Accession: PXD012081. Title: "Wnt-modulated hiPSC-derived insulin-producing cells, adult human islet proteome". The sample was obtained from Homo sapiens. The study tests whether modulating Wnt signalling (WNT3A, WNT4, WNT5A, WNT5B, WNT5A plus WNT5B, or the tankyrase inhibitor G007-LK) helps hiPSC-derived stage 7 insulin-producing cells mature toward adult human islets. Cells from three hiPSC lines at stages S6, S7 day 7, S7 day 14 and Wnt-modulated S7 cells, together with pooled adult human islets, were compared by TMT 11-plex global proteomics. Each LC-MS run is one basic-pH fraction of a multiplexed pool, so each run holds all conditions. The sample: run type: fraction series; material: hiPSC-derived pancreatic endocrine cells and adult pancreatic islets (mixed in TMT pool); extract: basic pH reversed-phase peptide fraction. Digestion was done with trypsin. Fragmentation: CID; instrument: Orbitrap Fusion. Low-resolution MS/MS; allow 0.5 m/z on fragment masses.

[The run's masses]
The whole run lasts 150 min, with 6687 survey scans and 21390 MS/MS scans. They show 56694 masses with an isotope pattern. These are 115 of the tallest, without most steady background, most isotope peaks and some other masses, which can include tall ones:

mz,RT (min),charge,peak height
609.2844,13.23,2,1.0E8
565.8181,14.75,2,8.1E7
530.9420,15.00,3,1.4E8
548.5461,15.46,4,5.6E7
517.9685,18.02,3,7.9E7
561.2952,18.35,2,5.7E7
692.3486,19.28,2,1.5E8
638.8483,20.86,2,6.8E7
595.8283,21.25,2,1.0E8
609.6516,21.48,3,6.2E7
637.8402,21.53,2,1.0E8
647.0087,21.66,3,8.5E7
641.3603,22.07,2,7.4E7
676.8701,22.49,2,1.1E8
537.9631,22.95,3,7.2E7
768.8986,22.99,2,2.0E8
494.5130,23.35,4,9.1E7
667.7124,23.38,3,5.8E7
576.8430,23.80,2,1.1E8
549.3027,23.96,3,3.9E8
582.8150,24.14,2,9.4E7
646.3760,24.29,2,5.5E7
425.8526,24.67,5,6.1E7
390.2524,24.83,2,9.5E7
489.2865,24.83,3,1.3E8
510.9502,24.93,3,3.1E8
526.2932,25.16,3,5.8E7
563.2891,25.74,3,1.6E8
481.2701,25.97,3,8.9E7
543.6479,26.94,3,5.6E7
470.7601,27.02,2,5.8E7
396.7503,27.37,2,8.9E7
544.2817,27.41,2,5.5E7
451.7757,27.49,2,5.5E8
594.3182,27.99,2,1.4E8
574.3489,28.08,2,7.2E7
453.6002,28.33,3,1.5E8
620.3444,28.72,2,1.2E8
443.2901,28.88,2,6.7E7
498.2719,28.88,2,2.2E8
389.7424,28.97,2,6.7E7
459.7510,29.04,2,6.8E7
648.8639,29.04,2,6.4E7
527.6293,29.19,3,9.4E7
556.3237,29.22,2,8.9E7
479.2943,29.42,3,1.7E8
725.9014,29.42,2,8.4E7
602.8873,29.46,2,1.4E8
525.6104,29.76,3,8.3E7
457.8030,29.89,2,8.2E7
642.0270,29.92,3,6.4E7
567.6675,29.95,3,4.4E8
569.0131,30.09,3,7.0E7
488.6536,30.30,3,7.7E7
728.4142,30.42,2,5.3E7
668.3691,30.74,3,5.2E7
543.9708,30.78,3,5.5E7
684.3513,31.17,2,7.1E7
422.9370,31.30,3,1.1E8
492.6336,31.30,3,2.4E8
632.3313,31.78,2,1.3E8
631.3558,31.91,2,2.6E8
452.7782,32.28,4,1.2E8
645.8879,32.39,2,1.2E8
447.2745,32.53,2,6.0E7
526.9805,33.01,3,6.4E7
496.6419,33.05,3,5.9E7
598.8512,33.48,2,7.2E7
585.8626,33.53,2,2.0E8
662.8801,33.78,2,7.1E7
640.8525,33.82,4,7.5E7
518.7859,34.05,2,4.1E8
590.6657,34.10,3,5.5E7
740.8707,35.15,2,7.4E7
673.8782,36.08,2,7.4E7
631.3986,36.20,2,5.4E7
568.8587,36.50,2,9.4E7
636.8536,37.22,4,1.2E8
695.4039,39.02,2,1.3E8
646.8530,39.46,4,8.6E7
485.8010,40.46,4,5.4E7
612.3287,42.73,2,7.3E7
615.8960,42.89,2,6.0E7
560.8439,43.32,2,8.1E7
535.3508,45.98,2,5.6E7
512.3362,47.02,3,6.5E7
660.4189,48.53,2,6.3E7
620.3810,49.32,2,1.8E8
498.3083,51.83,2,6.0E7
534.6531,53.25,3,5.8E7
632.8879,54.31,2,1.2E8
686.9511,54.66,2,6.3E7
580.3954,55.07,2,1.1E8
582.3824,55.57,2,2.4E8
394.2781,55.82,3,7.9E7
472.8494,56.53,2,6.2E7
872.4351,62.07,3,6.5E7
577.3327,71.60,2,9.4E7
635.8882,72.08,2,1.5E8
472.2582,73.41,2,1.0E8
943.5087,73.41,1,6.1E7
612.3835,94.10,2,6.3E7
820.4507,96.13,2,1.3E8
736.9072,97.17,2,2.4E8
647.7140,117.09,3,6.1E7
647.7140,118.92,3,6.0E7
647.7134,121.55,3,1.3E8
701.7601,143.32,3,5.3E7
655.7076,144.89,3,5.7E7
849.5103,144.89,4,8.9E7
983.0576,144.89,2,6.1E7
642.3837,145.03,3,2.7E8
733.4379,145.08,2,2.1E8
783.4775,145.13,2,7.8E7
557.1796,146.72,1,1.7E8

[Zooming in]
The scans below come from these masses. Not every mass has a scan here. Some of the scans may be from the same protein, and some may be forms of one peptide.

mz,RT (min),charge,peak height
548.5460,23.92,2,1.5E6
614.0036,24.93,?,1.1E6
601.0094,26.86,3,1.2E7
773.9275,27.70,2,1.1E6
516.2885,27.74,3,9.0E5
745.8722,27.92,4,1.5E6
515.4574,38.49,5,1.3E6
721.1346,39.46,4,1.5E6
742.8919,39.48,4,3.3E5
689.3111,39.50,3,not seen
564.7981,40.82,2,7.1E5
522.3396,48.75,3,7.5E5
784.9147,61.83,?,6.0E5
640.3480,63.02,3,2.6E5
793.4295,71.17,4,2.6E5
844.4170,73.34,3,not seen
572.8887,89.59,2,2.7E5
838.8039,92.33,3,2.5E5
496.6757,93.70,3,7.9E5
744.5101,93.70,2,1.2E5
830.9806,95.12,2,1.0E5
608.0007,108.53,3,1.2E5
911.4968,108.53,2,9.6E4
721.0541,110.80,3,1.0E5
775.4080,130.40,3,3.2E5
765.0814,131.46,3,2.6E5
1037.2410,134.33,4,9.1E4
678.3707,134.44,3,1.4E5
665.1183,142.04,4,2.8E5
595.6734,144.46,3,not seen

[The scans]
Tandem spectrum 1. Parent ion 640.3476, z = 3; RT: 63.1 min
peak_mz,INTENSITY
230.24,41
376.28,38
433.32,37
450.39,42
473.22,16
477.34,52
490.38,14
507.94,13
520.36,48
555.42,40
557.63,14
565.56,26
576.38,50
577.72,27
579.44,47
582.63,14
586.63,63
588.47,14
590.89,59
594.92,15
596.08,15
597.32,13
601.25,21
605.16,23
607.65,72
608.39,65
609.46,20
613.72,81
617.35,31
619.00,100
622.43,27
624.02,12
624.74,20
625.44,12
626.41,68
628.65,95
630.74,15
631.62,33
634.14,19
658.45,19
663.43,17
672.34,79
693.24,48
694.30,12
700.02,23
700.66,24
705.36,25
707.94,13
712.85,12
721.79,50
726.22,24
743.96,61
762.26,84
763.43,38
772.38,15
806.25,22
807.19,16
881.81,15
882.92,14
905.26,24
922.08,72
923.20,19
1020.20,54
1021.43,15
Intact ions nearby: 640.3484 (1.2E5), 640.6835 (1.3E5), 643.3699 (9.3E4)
Putative peptide: [TMT6plex]-SNFDIVDHGEVTK[TMT6plex]
Certainty: confident
Other possibilities: none
Peak labels:
y1	376.28
y6^2+	450.39
y2	477.34
y7^2+	507.94
y8^2+	557.63
y3	576.38
b8^2+	579.44
b9^2+	607.65
y9^2+	613.72
b10^2+	672.34
b4	693.24
b4 isotope	694.30
y4	705.36
b11-H2O^2+	712.85
b11^2+	721.79
y5	762.26
y5 isotope	763.43
b12^2+	772.38
b5	806.25
b6	905.26

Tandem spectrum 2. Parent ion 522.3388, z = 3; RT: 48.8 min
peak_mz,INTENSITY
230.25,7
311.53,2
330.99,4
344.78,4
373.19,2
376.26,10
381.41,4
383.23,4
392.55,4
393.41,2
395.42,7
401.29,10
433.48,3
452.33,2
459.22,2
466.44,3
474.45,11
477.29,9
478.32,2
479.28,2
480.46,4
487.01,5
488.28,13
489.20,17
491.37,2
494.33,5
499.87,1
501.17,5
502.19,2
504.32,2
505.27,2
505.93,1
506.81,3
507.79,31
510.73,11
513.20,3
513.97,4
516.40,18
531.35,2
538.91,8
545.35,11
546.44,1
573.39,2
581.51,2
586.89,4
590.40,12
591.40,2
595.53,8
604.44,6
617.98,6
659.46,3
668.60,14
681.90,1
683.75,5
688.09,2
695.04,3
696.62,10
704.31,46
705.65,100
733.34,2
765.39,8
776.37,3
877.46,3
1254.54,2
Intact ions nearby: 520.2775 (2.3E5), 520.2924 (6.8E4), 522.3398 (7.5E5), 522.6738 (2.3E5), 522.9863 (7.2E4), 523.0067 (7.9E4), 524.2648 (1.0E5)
Putative peptide: [TMT6plex]-TK[TMT6plex]TWTLK[TMT6plex]
Certainty: confident
Other possibilities: none
Peak labels:
b2^2+	344.78
y1	376.26
b3^2+	395.42
b4^2+	488.28
y2	489.20
prec-H2O^3+	516.40
b5^2+	538.91
y3	590.40
y3 isotope	591.40
b6^2+	595.53
y6^2+	617.98
y4	776.37
y5	877.46

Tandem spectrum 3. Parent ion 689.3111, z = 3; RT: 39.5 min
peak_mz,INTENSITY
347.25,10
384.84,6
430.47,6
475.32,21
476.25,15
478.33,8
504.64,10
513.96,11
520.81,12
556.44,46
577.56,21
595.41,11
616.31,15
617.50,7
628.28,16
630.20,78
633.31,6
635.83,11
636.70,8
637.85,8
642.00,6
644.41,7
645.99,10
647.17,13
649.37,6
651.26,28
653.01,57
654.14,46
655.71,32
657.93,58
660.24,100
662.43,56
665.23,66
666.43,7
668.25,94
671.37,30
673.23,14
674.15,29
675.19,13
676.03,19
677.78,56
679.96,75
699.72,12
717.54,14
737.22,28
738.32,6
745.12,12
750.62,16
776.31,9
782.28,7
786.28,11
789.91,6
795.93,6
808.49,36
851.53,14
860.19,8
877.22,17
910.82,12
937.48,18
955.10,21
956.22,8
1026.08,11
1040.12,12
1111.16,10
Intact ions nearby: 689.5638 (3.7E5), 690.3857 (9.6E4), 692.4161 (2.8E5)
Putative peptide: [TMT6plex]-SGEITC[Carbamidomethyl]YAM[Oxidation]AC[Carbamidomethyl]TETAR
Certainty: confident
Other possibilities: none
Peak labels:
y3	347.25
a3	475.32
y8^2+	478.33
y9^2+	513.96
b8^2+	556.44
y10^2+	595.41
b4	616.31
b4 isotope	617.50
b9^2+	630.20
b10^2+	665.23
y6	737.22
y6 isotope	738.32
b11^2+	745.12
y13^2+	782.28
b12^2+	795.93
y7	808.49
b6	877.22
b14^2+	910.82

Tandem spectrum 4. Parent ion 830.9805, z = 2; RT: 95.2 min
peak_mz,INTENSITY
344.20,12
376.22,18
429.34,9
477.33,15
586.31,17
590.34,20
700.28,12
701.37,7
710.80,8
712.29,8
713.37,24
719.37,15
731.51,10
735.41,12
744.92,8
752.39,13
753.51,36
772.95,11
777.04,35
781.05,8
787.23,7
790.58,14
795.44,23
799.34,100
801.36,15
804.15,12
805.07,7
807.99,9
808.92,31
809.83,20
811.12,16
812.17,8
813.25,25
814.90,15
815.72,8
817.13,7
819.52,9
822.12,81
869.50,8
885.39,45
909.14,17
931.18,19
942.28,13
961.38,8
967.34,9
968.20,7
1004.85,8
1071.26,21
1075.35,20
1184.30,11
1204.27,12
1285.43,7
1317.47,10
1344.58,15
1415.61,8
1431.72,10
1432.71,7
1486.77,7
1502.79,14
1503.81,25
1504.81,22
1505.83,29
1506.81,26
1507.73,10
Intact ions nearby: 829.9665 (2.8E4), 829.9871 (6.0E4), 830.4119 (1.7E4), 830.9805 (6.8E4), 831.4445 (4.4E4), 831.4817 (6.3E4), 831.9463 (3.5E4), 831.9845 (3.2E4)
Putative peptide: [TMT6plex]-NLENELELTK[TMT6plex]
Certainty: confident
Other possibilities: none
Peak labels:
b1	344.20
y1	376.22
a2	429.34
y2	477.33
b3	586.31
y3	590.34
b4	700.28
y4	719.37
a5	801.36
prec-H2O^2+	822.12
y6	961.38
b9	1285.43

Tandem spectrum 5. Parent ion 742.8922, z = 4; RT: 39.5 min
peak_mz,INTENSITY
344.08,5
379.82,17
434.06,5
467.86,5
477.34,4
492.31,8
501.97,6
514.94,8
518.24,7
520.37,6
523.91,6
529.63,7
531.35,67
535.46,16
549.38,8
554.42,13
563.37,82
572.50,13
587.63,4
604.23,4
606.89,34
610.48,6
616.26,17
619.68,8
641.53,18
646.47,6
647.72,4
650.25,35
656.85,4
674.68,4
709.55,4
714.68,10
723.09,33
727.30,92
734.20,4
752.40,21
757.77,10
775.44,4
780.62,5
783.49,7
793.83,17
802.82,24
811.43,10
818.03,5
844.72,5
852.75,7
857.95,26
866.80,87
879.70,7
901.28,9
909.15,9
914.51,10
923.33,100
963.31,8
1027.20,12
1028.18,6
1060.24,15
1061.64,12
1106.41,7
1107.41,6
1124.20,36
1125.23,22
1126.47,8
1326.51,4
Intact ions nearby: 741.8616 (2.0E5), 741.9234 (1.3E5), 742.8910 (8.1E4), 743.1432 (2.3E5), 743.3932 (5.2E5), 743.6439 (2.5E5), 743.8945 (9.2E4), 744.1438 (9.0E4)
Putative peptide: [TMT6plex]-K[TMT6plex]VAPQNDSFGTQLPPM[Oxidation]HQQQSR
Certainty: confident
Other possibilities: none
Peak labels:
y4	518.24
b8^2+	650.25
b9^2+	723.09
b11-NH3^2+ or b11-H2O^2+	793.83
b11^2+	802.82
b12-NH3^2+ or b12-H2O^2+	857.95
b12^2+	866.80
b13^2+	923.33
y8	1027.20
y8 isotope	1028.18
y9	1124.20
y9 isotope	1125.23

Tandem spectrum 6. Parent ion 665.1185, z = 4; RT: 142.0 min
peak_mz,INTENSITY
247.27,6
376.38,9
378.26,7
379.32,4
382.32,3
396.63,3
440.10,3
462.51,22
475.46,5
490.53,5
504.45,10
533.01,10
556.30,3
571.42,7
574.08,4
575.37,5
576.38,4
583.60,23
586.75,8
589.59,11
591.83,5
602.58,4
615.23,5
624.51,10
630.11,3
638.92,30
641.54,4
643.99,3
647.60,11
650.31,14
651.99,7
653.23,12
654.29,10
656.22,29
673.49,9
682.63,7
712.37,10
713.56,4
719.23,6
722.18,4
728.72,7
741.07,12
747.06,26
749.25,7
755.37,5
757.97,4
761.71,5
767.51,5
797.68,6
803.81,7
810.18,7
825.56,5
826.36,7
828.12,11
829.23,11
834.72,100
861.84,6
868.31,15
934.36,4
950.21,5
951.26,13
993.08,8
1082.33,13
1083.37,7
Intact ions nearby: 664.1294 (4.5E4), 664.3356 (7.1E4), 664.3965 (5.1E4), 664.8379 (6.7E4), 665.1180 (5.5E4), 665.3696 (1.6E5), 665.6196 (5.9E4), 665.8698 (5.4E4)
Putative peptide: no confident match

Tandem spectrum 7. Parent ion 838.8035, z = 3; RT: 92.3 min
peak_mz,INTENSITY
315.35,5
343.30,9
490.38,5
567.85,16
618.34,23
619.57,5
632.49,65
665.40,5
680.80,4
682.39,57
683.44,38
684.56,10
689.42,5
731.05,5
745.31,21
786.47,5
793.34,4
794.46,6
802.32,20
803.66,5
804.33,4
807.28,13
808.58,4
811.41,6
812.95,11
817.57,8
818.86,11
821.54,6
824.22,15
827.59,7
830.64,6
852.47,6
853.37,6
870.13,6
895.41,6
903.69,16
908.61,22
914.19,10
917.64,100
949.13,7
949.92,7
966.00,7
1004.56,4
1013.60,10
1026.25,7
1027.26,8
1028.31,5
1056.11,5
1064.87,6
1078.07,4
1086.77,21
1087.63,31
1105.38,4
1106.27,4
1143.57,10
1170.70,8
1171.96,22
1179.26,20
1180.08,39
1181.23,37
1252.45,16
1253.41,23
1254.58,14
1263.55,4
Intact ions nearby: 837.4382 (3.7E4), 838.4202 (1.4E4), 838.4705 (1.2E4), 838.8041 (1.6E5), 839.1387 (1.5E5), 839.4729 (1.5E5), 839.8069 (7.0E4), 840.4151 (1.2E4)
Putative peptide: [TMT6plex]-IFQASK[TMT6plex]EPENTEPPTVIR
Certainty: confident
Other possibilities: none
Peak labels:
a1	315.35
b1	343.30
b2	490.38
b6^2+	567.85
b3	618.34
y6-NH3	665.40
y6	682.39
b4	689.42
b9^2+	745.31
y7-NH3	794.46
b10^2+	802.32
y7	811.41
b11^2+	852.47
y13^2+	870.13
y8-NH3	895.41
y15^2+	949.13
y17^2+	1086.77
b17^2+	1170.70
y11	1252.45

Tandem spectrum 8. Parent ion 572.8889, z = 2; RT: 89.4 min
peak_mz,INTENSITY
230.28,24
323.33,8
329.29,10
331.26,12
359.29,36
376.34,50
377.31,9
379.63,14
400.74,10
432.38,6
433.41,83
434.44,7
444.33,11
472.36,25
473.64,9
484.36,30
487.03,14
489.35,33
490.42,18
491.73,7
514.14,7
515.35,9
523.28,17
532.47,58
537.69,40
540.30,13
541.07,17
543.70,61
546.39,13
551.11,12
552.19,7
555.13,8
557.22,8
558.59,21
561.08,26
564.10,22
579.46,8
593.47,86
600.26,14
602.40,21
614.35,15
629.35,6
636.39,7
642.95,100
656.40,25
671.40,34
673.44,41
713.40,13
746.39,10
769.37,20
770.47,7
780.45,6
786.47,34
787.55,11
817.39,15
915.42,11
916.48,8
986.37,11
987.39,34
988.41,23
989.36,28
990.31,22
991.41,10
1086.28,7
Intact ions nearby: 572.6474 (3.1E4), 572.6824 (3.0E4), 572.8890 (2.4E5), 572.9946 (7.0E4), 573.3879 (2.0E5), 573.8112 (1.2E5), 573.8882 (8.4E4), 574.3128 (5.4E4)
Putative peptide: unassigned

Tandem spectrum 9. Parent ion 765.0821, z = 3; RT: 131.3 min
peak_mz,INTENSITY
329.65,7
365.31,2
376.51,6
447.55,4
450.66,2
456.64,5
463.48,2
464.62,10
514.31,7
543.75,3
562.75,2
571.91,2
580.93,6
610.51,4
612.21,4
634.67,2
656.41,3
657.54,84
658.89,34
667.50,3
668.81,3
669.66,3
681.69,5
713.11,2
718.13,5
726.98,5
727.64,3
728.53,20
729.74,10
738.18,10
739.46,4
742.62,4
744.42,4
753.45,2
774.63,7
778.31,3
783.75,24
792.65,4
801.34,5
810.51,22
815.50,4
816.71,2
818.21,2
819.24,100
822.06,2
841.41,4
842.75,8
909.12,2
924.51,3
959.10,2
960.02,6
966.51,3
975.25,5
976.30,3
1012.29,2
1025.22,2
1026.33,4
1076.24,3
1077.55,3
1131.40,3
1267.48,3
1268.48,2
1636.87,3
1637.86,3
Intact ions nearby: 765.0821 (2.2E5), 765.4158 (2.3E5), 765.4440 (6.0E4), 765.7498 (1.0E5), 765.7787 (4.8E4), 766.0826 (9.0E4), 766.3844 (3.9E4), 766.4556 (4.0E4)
Putative peptide: no peptide assigned

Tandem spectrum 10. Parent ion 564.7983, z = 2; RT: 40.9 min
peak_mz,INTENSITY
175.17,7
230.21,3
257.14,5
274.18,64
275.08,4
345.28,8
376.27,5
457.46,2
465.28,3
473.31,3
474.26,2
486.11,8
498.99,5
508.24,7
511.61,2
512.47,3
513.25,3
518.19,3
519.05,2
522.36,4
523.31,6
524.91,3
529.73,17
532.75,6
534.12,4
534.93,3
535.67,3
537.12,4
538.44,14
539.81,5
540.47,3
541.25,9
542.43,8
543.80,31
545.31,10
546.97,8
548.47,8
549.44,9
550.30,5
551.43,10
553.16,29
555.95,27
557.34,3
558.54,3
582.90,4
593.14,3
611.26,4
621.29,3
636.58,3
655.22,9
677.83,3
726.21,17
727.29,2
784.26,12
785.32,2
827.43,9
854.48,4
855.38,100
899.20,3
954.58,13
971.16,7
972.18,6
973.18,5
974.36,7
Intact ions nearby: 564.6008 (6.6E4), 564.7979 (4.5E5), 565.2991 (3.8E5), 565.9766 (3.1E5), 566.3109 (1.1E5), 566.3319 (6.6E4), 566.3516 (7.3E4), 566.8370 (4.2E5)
Putative peptide: [TMT6plex]-DYFAEVR
Certainty: confident
Other possibilities: none
Peak labels:
y1	175.17
y2-NH3	257.14
y2	274.18
b1	345.28
b2	508.24
prec-H2O^2+	555.95
y5	621.29
b3	655.22
b4	726.21
b4 isotope	727.29
y6	784.26
y6 isotope	785.32
a5	827.43
b5	855.38
b6	954.58

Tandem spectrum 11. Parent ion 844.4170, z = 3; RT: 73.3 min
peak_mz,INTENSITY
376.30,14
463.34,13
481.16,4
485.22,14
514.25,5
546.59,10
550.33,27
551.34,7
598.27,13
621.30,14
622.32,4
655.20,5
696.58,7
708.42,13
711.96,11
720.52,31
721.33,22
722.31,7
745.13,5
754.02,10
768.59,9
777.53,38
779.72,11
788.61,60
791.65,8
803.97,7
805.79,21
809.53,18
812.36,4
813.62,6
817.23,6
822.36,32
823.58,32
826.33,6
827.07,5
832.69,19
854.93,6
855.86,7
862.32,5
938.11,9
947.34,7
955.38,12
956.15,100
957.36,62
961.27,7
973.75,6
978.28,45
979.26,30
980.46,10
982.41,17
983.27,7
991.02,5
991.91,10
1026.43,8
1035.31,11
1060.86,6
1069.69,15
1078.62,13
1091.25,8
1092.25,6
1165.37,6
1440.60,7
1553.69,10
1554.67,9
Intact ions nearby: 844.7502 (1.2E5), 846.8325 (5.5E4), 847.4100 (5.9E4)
Putative peptide: [TMT6plex]-M[Oxidation]EDTSFPSGGN[Deamidated]AIGVNSASSK[TMT6plex]
Certainty: fairly confident
Other possibilities: none
Peak labels:
y1	376.30
y2	463.34
y9^2+	546.59
y3	550.33
y3 isotope	551.34
y4 or b3	621.30
y13^2+	696.58
y5	708.42
b12-H2O^2+	711.96
b12^2+	720.52
b13-H2O^2+	768.59
b13^2+	777.53
y15^2+	788.61
b14^2+	805.79
b5	809.53
y6	822.36
y16^2+	862.32
y18^2+ or b17^2+	956.15
y8	978.28
y8 isotope	979.26
b18-H2O^2+	982.41
b18^2+	991.91
b19^2+	1035.31
b20-H2O^2+ or y20-NH3^2+	1069.69
b12	1440.60
b13	1553.69
b13 isotope	1554.67

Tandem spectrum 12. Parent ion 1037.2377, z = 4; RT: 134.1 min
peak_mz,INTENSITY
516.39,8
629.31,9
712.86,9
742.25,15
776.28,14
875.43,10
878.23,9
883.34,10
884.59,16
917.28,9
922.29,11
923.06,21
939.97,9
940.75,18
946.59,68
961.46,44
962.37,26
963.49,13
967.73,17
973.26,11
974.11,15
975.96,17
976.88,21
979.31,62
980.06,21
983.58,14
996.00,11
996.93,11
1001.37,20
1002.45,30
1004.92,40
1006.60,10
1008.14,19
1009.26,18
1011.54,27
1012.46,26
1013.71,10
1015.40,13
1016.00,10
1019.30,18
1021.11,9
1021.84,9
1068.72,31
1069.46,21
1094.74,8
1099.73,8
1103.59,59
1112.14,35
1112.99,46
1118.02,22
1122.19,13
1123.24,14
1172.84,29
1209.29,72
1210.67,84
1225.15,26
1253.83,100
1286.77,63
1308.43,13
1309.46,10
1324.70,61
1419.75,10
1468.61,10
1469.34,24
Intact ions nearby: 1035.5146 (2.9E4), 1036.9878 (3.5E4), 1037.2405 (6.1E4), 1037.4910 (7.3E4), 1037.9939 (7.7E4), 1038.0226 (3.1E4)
Putative peptide: [TMT6plex]-DGAQHAVLAN[Deamidated]C[Carbamidomethyl]HFDSVANSPGASDDAVSC[Carbamidomethyl]SVM[Oxidation]LEVLR
Certainty: tentative
Other possibilities: [TMT6plex]-DGAQHAVLANC[Carbamidomethyl]HFDSVAN[Deamidated]SPGASDDAVSC[Carbamidomethyl]SVM[Oxidation]LEVLR - doubtful; [TMT6plex]-DGAQHAVLANC[Carbamidomethyl]HFDSVANSPGASDDAVSC[Carbamidomethyl]SVM[Oxidation]LEVLR selected as M+1 - doubtful; [TMT6plex]-DGAQ[Deamidated]HAVLANC[Carbamidomethyl]HFDSVANSPGASDDAVSC[Carbamidomethyl]SVM[Oxidation]LEVLR - doubtful
Peak labels (best match):
y4	516.39
y5	629.31
y6	776.28
y7	875.43
y18^2+	961.46
b16^2+	976.88
b27^3+	980.06
y19^2+	1004.92
b18^2+	1069.46
b19^2+	1112.99
b36^3+	1324.70
b26^2+	1419.75
b27^2+	1469.34

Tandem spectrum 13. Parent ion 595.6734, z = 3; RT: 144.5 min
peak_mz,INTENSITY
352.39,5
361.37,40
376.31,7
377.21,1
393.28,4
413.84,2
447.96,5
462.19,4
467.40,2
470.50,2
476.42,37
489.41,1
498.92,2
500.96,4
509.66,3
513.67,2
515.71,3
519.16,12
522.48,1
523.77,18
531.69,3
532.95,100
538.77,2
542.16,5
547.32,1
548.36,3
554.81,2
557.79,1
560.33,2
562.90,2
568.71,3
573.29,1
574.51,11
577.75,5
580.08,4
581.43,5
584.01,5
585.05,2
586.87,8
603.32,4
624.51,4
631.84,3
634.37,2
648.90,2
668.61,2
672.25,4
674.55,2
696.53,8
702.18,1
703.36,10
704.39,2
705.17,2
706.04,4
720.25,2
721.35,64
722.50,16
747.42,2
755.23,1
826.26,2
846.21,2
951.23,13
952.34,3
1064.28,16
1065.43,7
Putative peptide: [TMT6plex]-YPLSGM[Oxidation]GLPTFK[TMT6plex]
Certainty: confident
Other possibilities: none
Peak labels:
y4^2+	361.37
y1	376.31
y1 isotope	377.21
b1	393.28
a2	462.19
b7^2+	476.42
b8-H2O^2+	523.77
b8^2+	532.95
y8^2+	548.36
b9^2+	581.43
b3	603.32
y3	624.51
b10^2+	631.84
y4-H2O	703.36
y4	721.35
y4 isotope	722.50
b5	747.42
b7	951.23
b7 isotope	952.34
b8	1064.28
b8 isotope	1065.43

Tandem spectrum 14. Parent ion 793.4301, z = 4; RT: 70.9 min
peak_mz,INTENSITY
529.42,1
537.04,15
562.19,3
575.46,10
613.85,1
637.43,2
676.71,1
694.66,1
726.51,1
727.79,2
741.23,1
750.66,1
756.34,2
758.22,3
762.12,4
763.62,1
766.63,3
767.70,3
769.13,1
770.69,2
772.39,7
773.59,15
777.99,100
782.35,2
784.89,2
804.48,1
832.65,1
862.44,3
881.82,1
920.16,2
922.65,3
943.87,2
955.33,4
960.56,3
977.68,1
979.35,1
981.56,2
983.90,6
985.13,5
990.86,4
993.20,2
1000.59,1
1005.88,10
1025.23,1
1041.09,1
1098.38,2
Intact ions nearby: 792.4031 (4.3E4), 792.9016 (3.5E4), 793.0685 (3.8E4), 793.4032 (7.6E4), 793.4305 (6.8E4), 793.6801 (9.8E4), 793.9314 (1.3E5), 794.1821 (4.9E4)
Putative peptide: [TMT6plex]-LGEM[Oxidation]WNNTAADDK[TMT6plex]QPYEK[TMT6plex]K[TMT6plex]
Certainty: confident
Other possibilities: none
Peak labels:
b12-H2O^2+	773.59
b12^2+	782.35
y10^2+	955.33
y11-H2O^2+	981.56
y11^2+	990.86

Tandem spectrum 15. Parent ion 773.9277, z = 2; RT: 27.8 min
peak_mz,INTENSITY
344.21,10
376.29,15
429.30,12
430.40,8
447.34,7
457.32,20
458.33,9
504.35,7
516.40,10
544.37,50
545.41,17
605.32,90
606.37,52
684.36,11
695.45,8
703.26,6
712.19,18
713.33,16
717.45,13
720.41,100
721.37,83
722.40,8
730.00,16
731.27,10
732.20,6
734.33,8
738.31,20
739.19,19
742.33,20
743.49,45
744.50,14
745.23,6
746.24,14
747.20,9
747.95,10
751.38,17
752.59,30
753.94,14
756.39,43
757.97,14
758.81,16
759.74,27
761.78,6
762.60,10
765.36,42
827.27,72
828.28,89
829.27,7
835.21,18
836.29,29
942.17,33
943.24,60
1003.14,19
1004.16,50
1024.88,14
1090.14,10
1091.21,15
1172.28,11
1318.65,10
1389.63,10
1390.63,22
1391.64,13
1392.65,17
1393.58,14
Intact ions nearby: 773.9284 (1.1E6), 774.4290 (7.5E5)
Putative peptide: [TMT6plex]-GGLSPAN[Deamidated]DTGAK[TMT6plex]
Certainty: confident
Other possibilities: none
Peak labels:
b2	344.21
y1	376.29
a3 or y2-H2O	429.30
y2	447.34
b3	457.32
y3	504.35
b4	544.37
b4 isotope	545.41
y4	605.32
y5-NH3	703.26
b6	712.19
y5	720.41
b7	827.27
y6	835.21
b8	942.17
y8	1003.14

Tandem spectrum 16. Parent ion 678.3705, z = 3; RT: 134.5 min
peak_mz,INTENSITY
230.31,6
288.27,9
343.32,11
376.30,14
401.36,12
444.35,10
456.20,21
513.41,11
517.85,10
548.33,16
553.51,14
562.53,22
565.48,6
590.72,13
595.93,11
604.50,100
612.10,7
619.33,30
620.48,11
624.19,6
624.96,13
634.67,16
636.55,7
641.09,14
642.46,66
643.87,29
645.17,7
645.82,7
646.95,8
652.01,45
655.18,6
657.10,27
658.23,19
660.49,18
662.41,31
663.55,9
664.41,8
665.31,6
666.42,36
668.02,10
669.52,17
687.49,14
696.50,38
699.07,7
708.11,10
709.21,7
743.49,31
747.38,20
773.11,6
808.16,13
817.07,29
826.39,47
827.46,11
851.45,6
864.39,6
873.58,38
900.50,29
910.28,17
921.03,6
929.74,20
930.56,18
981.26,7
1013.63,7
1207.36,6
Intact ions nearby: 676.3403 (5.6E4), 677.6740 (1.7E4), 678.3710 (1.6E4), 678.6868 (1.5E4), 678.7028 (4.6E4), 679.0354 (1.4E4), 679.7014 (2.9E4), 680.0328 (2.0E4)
Putative peptide: [TMT6plex]-TLPTPSPEAYQAM[Oxidation]LLR
Certainty: confident
Other possibilities: none
Peak labels:
y2	288.27
y3	401.36
b2	444.35
a3	513.41
b8-H2O^2+	517.85
y4	548.33
b9-H2O^2+	553.51
b9^2+	562.53
y10^2+	604.50
y5	619.33
y5 isotope	620.48
b4	642.46
b10^2+	643.87
y12-H2O^2+	687.49
y12^2+	696.50
b11-H2O^2+	699.07
b11^2+	708.11
b12^2+	743.49
y6	747.38
b13^2+	817.07
b6	826.39
b6 isotope	827.46
b14-H2O^2+	864.39
b14^2+	873.58
y7	910.28
b15-H2O^2+	921.03

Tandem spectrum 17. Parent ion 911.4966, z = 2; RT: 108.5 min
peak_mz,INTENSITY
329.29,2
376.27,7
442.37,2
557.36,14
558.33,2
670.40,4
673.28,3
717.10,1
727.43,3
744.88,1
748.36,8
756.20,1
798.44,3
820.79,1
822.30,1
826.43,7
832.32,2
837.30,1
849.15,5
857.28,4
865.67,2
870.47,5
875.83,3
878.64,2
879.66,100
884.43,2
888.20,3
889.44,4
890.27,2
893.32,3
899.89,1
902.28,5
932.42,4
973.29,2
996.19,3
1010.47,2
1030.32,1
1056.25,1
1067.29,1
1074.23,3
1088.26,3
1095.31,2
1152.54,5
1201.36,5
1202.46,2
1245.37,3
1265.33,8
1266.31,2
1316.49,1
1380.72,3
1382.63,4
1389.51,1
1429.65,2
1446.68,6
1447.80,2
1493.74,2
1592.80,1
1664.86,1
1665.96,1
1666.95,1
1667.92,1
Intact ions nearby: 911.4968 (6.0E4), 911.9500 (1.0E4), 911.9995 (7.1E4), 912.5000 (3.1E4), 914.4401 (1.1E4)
Putative peptide: [TMT6plex]-VIDLGVM[Oxidation]TPC[Carbamidomethyl]DK[TMT6plex]
Certainty: confident
Other possibilities: none
Peak labels:
b1	329.29
y1	376.27
b2	442.37
b3	557.36
b3 isotope	558.33
b4	670.40
b5	727.43
y4	748.36
a6	798.44
b6	826.43
y8	1152.54
y10	1380.72
b11	1446.68
b11 isotope	1447.80
y11	1493.74

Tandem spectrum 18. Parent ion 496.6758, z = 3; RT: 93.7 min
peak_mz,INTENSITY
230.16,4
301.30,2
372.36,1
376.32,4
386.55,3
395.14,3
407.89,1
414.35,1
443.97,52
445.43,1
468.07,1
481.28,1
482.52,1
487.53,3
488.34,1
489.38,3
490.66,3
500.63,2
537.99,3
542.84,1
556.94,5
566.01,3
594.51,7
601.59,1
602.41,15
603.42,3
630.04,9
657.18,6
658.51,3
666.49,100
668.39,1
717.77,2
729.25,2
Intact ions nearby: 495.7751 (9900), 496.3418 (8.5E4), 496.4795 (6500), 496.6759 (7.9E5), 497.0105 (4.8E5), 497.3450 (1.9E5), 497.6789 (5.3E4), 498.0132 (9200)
Putative peptide: [TMT6plex]-ALK[TMT6plex]DLLK[TMT6plex]
Certainty: confident
Other possibilities: none
Peak labels:
y1	376.32
b4^2+	443.97
y2	489.38
y5^2+	537.99
b6^2+	556.94
y6^2+	594.51
y3	602.41
y3 isotope	603.42

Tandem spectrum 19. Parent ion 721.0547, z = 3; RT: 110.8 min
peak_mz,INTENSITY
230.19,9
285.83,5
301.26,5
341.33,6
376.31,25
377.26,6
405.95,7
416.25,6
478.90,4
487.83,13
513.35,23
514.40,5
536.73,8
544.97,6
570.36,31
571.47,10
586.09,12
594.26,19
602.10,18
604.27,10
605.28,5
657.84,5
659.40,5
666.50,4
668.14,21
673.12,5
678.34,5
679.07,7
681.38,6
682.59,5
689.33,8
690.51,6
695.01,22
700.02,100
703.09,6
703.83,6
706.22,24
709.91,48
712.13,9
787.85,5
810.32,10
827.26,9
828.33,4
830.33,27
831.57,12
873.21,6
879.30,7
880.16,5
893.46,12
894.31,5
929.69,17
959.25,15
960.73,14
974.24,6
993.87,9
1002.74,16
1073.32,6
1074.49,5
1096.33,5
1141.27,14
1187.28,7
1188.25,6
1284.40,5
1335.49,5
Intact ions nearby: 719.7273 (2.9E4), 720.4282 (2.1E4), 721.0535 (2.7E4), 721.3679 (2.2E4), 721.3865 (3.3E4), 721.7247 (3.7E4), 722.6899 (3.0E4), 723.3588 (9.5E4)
Putative peptide: [TMT6plex]-WSTIIENNFQEGHK[TMT6plex]
Certainty: confident
Other possibilities: none
Peak labels:
y3^2+	285.83
y1	376.31
y1 isotope	377.26
b1	416.25
y6^2+	487.83
y2	513.35
y2 isotope	514.40
y7^2+	544.97
y3	570.36
y3 isotope	571.47
b8^2+	594.26
y8^2+	602.10
b3	604.27
b3 isotope	605.28
y9^2+	666.50
b9^2+	668.14
y4-H2O	681.38
a4	689.33
y5-NH3	810.32
y5	827.26
y5 isotope	828.33
b5 or y12^2+	830.33
b13^2+	893.46

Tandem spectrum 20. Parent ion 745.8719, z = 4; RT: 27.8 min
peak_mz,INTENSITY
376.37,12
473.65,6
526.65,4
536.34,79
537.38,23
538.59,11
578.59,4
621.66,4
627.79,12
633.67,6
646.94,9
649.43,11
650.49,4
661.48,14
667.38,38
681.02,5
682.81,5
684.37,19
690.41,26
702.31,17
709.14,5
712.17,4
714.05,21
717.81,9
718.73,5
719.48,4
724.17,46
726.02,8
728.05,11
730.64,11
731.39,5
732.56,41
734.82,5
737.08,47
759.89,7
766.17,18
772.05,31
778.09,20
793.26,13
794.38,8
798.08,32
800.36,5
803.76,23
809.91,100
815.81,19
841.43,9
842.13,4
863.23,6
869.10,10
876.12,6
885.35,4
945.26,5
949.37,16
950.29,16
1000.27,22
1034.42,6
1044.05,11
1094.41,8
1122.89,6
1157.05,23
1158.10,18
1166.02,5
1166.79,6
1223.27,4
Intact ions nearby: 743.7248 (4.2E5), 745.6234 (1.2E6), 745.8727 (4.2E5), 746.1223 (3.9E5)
Putative peptide: no confident match

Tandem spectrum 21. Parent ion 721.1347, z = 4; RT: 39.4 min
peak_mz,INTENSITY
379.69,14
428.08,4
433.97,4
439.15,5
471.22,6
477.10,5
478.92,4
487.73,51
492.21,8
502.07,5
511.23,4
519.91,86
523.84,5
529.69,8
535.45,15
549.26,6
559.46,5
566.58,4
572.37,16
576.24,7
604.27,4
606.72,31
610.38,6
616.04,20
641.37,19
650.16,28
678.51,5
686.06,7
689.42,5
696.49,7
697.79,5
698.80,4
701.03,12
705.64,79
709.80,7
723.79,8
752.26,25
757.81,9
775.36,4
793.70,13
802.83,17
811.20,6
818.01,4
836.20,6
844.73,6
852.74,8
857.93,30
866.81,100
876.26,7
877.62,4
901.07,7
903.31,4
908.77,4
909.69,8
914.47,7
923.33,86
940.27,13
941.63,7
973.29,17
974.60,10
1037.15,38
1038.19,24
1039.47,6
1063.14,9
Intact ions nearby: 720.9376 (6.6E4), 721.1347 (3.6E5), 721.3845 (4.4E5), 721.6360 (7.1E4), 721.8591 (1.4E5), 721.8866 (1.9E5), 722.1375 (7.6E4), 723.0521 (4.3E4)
Putative peptide: [TMT6plex]-K[TMT6plex]VAPQNDSFGTQLPPM[Oxidation]HQQQR
Certainty: confident
Other possibilities: none
Peak labels:
b3^2+	379.69
b7^2+	606.72
b8^2+	650.16
b9^2+	723.79
b10^2+	752.26
b11^2+	802.83
b12-NH3^2+ or b12-H2O^2+	857.93
b12^2+	866.81
b13^2+ or y7-NH3	923.33
y7	940.27
y8	1037.15
y8 isotope	1038.19
y18^2+	1063.14

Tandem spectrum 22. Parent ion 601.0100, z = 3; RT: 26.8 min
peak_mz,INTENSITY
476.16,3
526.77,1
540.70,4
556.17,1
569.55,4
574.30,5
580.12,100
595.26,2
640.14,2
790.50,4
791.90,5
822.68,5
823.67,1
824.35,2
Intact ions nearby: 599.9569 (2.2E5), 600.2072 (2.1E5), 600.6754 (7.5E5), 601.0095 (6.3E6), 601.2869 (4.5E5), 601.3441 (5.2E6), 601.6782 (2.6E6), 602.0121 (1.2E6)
Putative peptide: [TMT6plex]-FK[TMT6plex]SEEQAM[Oxidation]K[TMT6plex]
Certainty: fairly confident
Other possibilities: none
Peak labels:
b7^2+	640.14

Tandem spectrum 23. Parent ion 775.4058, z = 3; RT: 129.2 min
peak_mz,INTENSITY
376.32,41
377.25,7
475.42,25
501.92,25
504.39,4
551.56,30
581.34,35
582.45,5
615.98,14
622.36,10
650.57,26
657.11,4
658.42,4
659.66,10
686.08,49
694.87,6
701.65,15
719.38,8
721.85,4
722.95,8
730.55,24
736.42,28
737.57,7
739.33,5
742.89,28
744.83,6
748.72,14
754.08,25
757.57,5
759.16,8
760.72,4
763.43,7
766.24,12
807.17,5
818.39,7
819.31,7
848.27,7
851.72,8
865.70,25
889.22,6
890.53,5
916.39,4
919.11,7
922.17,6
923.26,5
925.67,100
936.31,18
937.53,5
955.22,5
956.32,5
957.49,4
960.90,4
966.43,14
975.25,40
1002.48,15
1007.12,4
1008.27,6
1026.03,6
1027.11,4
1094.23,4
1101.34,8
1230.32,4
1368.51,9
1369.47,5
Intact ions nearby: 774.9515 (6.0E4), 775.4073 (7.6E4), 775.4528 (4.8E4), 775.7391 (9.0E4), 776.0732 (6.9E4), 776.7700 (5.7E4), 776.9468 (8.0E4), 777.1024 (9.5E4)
Putative peptide: [TMT6plex]-M[Oxidation]GFPPNIVESAAENM[Oxidation]VK[TMT6plex]
Certainty: confident
Other possibilities: none
Peak labels:
y1	376.32
b1	377.25
y2	475.42
b7^2+	501.92
y7^2+	504.39
b8^2+	551.56
b3	581.34
b3 isotope	582.45
b9^2+	615.98
y3	622.36
b10-H2O^2+	650.57
b10^2+	659.66
b11-H2O^2+	686.08
b11^2+	694.87
y4-NH3	719.38
b12^2+	730.55
y4	736.42
y4 isotope	737.57
b15^2+	925.67
b16^2+	975.25
b7	1002.48

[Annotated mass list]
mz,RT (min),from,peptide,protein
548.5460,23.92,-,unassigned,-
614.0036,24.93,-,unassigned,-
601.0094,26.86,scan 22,[TMT6plex]-FK[TMT6plex]SEEQAM[Oxidation]K[TMT6plex],RBM12B
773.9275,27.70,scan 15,[TMT6plex]-GGLSPAN[Deamidated]DTGAK[TMT6plex],NMT1
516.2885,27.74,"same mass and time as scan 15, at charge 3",[TMT6plex]-GGLSPAN[Deamidated]DTGAK[TMT6plex],NMT1
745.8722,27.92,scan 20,unassigned,-
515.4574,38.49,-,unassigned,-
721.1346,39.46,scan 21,[TMT6plex]-K[TMT6plex]VAPQNDSFGTQLPPM[Oxidation]HQQQR,a variant or close relative of FUBP1
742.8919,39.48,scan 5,[TMT6plex]-K[TMT6plex]VAPQNDSFGTQLPPM[Oxidation]HQQQSR,FUBP1
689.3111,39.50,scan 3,[TMT6plex]-SGEITC[Carbamidomethyl]YAM[Oxidation]AC[Carbamidomethyl]TETAR,TDRD7
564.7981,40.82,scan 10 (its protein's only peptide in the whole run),[TMT6plex]-DYFAEVR,TCF7L1 (rests on one peptide)
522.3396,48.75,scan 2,[TMT6plex]-TK[TMT6plex]TWTLK[TMT6plex],PTGR1
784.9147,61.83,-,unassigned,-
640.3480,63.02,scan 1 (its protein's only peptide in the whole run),[TMT6plex]-SNFDIVDHGEVTK[TMT6plex],POC1A (rests on one peptide)
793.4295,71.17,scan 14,[TMT6plex]-LGEM[Oxidation]WNNTAADDK[TMT6plex]QPYEK[TMT6plex]K[TMT6plex],HMGB1
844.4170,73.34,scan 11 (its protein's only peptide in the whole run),[TMT6plex]-M[Oxidation]EDTSFPSGGN[Deamidated]AIGVNSASSK[TMT6plex],ENAH (rests on one peptide)
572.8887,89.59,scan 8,unassigned,-
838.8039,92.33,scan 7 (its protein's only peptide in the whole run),[TMT6plex]-IFQASK[TMT6plex]EPENTEPPTVIR,LRP2 (rests on one peptide)
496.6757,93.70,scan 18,[TMT6plex]-ALK[TMT6plex]DLLK[TMT6plex],PTGR1 (or a close relative)
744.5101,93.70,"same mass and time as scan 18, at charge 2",[TMT6plex]-ALK[TMT6plex]DLLK[TMT6plex],PTGR1 (or a close relative)
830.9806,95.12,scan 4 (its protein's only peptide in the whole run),[TMT6plex]-NLENELELTK[TMT6plex],CENPF (rests on one peptide)
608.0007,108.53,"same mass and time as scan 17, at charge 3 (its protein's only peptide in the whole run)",[TMT6plex]-VIDLGVM[Oxidation]TPC[Carbamidomethyl]DK[TMT6plex],MTR (rests on one peptide)
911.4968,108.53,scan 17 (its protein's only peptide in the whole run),[TMT6plex]-VIDLGVM[Oxidation]TPC[Carbamidomethyl]DK[TMT6plex],MTR (rests on one peptide)
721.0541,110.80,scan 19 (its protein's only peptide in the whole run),[TMT6plex]-WSTIIENNFQEGHK[TMT6plex],MX1 (rests on one peptide)
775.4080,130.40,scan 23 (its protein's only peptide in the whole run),[TMT6plex]-M[Oxidation]GFPPNIVESAAENM[Oxidation]VK[TMT6plex],SUCLA2 (rests on one peptide)
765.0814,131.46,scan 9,unassigned,-
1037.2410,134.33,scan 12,[TMT6plex]-DGAQHAVLAN[Deamidated]C[Carbamidomethyl]HFDSVANSPGASDDAVSC[Carbamidomethyl]SVM[Oxidation]LEVLR (uncertain),"ERMP1, if the peptide is right"
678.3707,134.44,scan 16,[TMT6plex]-TLPTPSPEAYQAM[Oxidation]LLR,GSTT2B (or a close relative)
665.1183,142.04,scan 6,unassigned,-
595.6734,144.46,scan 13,[TMT6plex]-YPLSGM[Oxidation]GLPTFK[TMT6plex],AGPS

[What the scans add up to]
- Scans 2 and 18: 2 peptides of Prostaglandin reductase 1 (PTGR1, Q14914). These scans cover residues 4-10 and 283-289 of its 329 residues. 1 of the peptides could also come from a close relative.
- Scans 5 and 21: 2 peptides of Far upstream element-binding protein 1 (FUBP1, Q96AE4) or of its close relatives.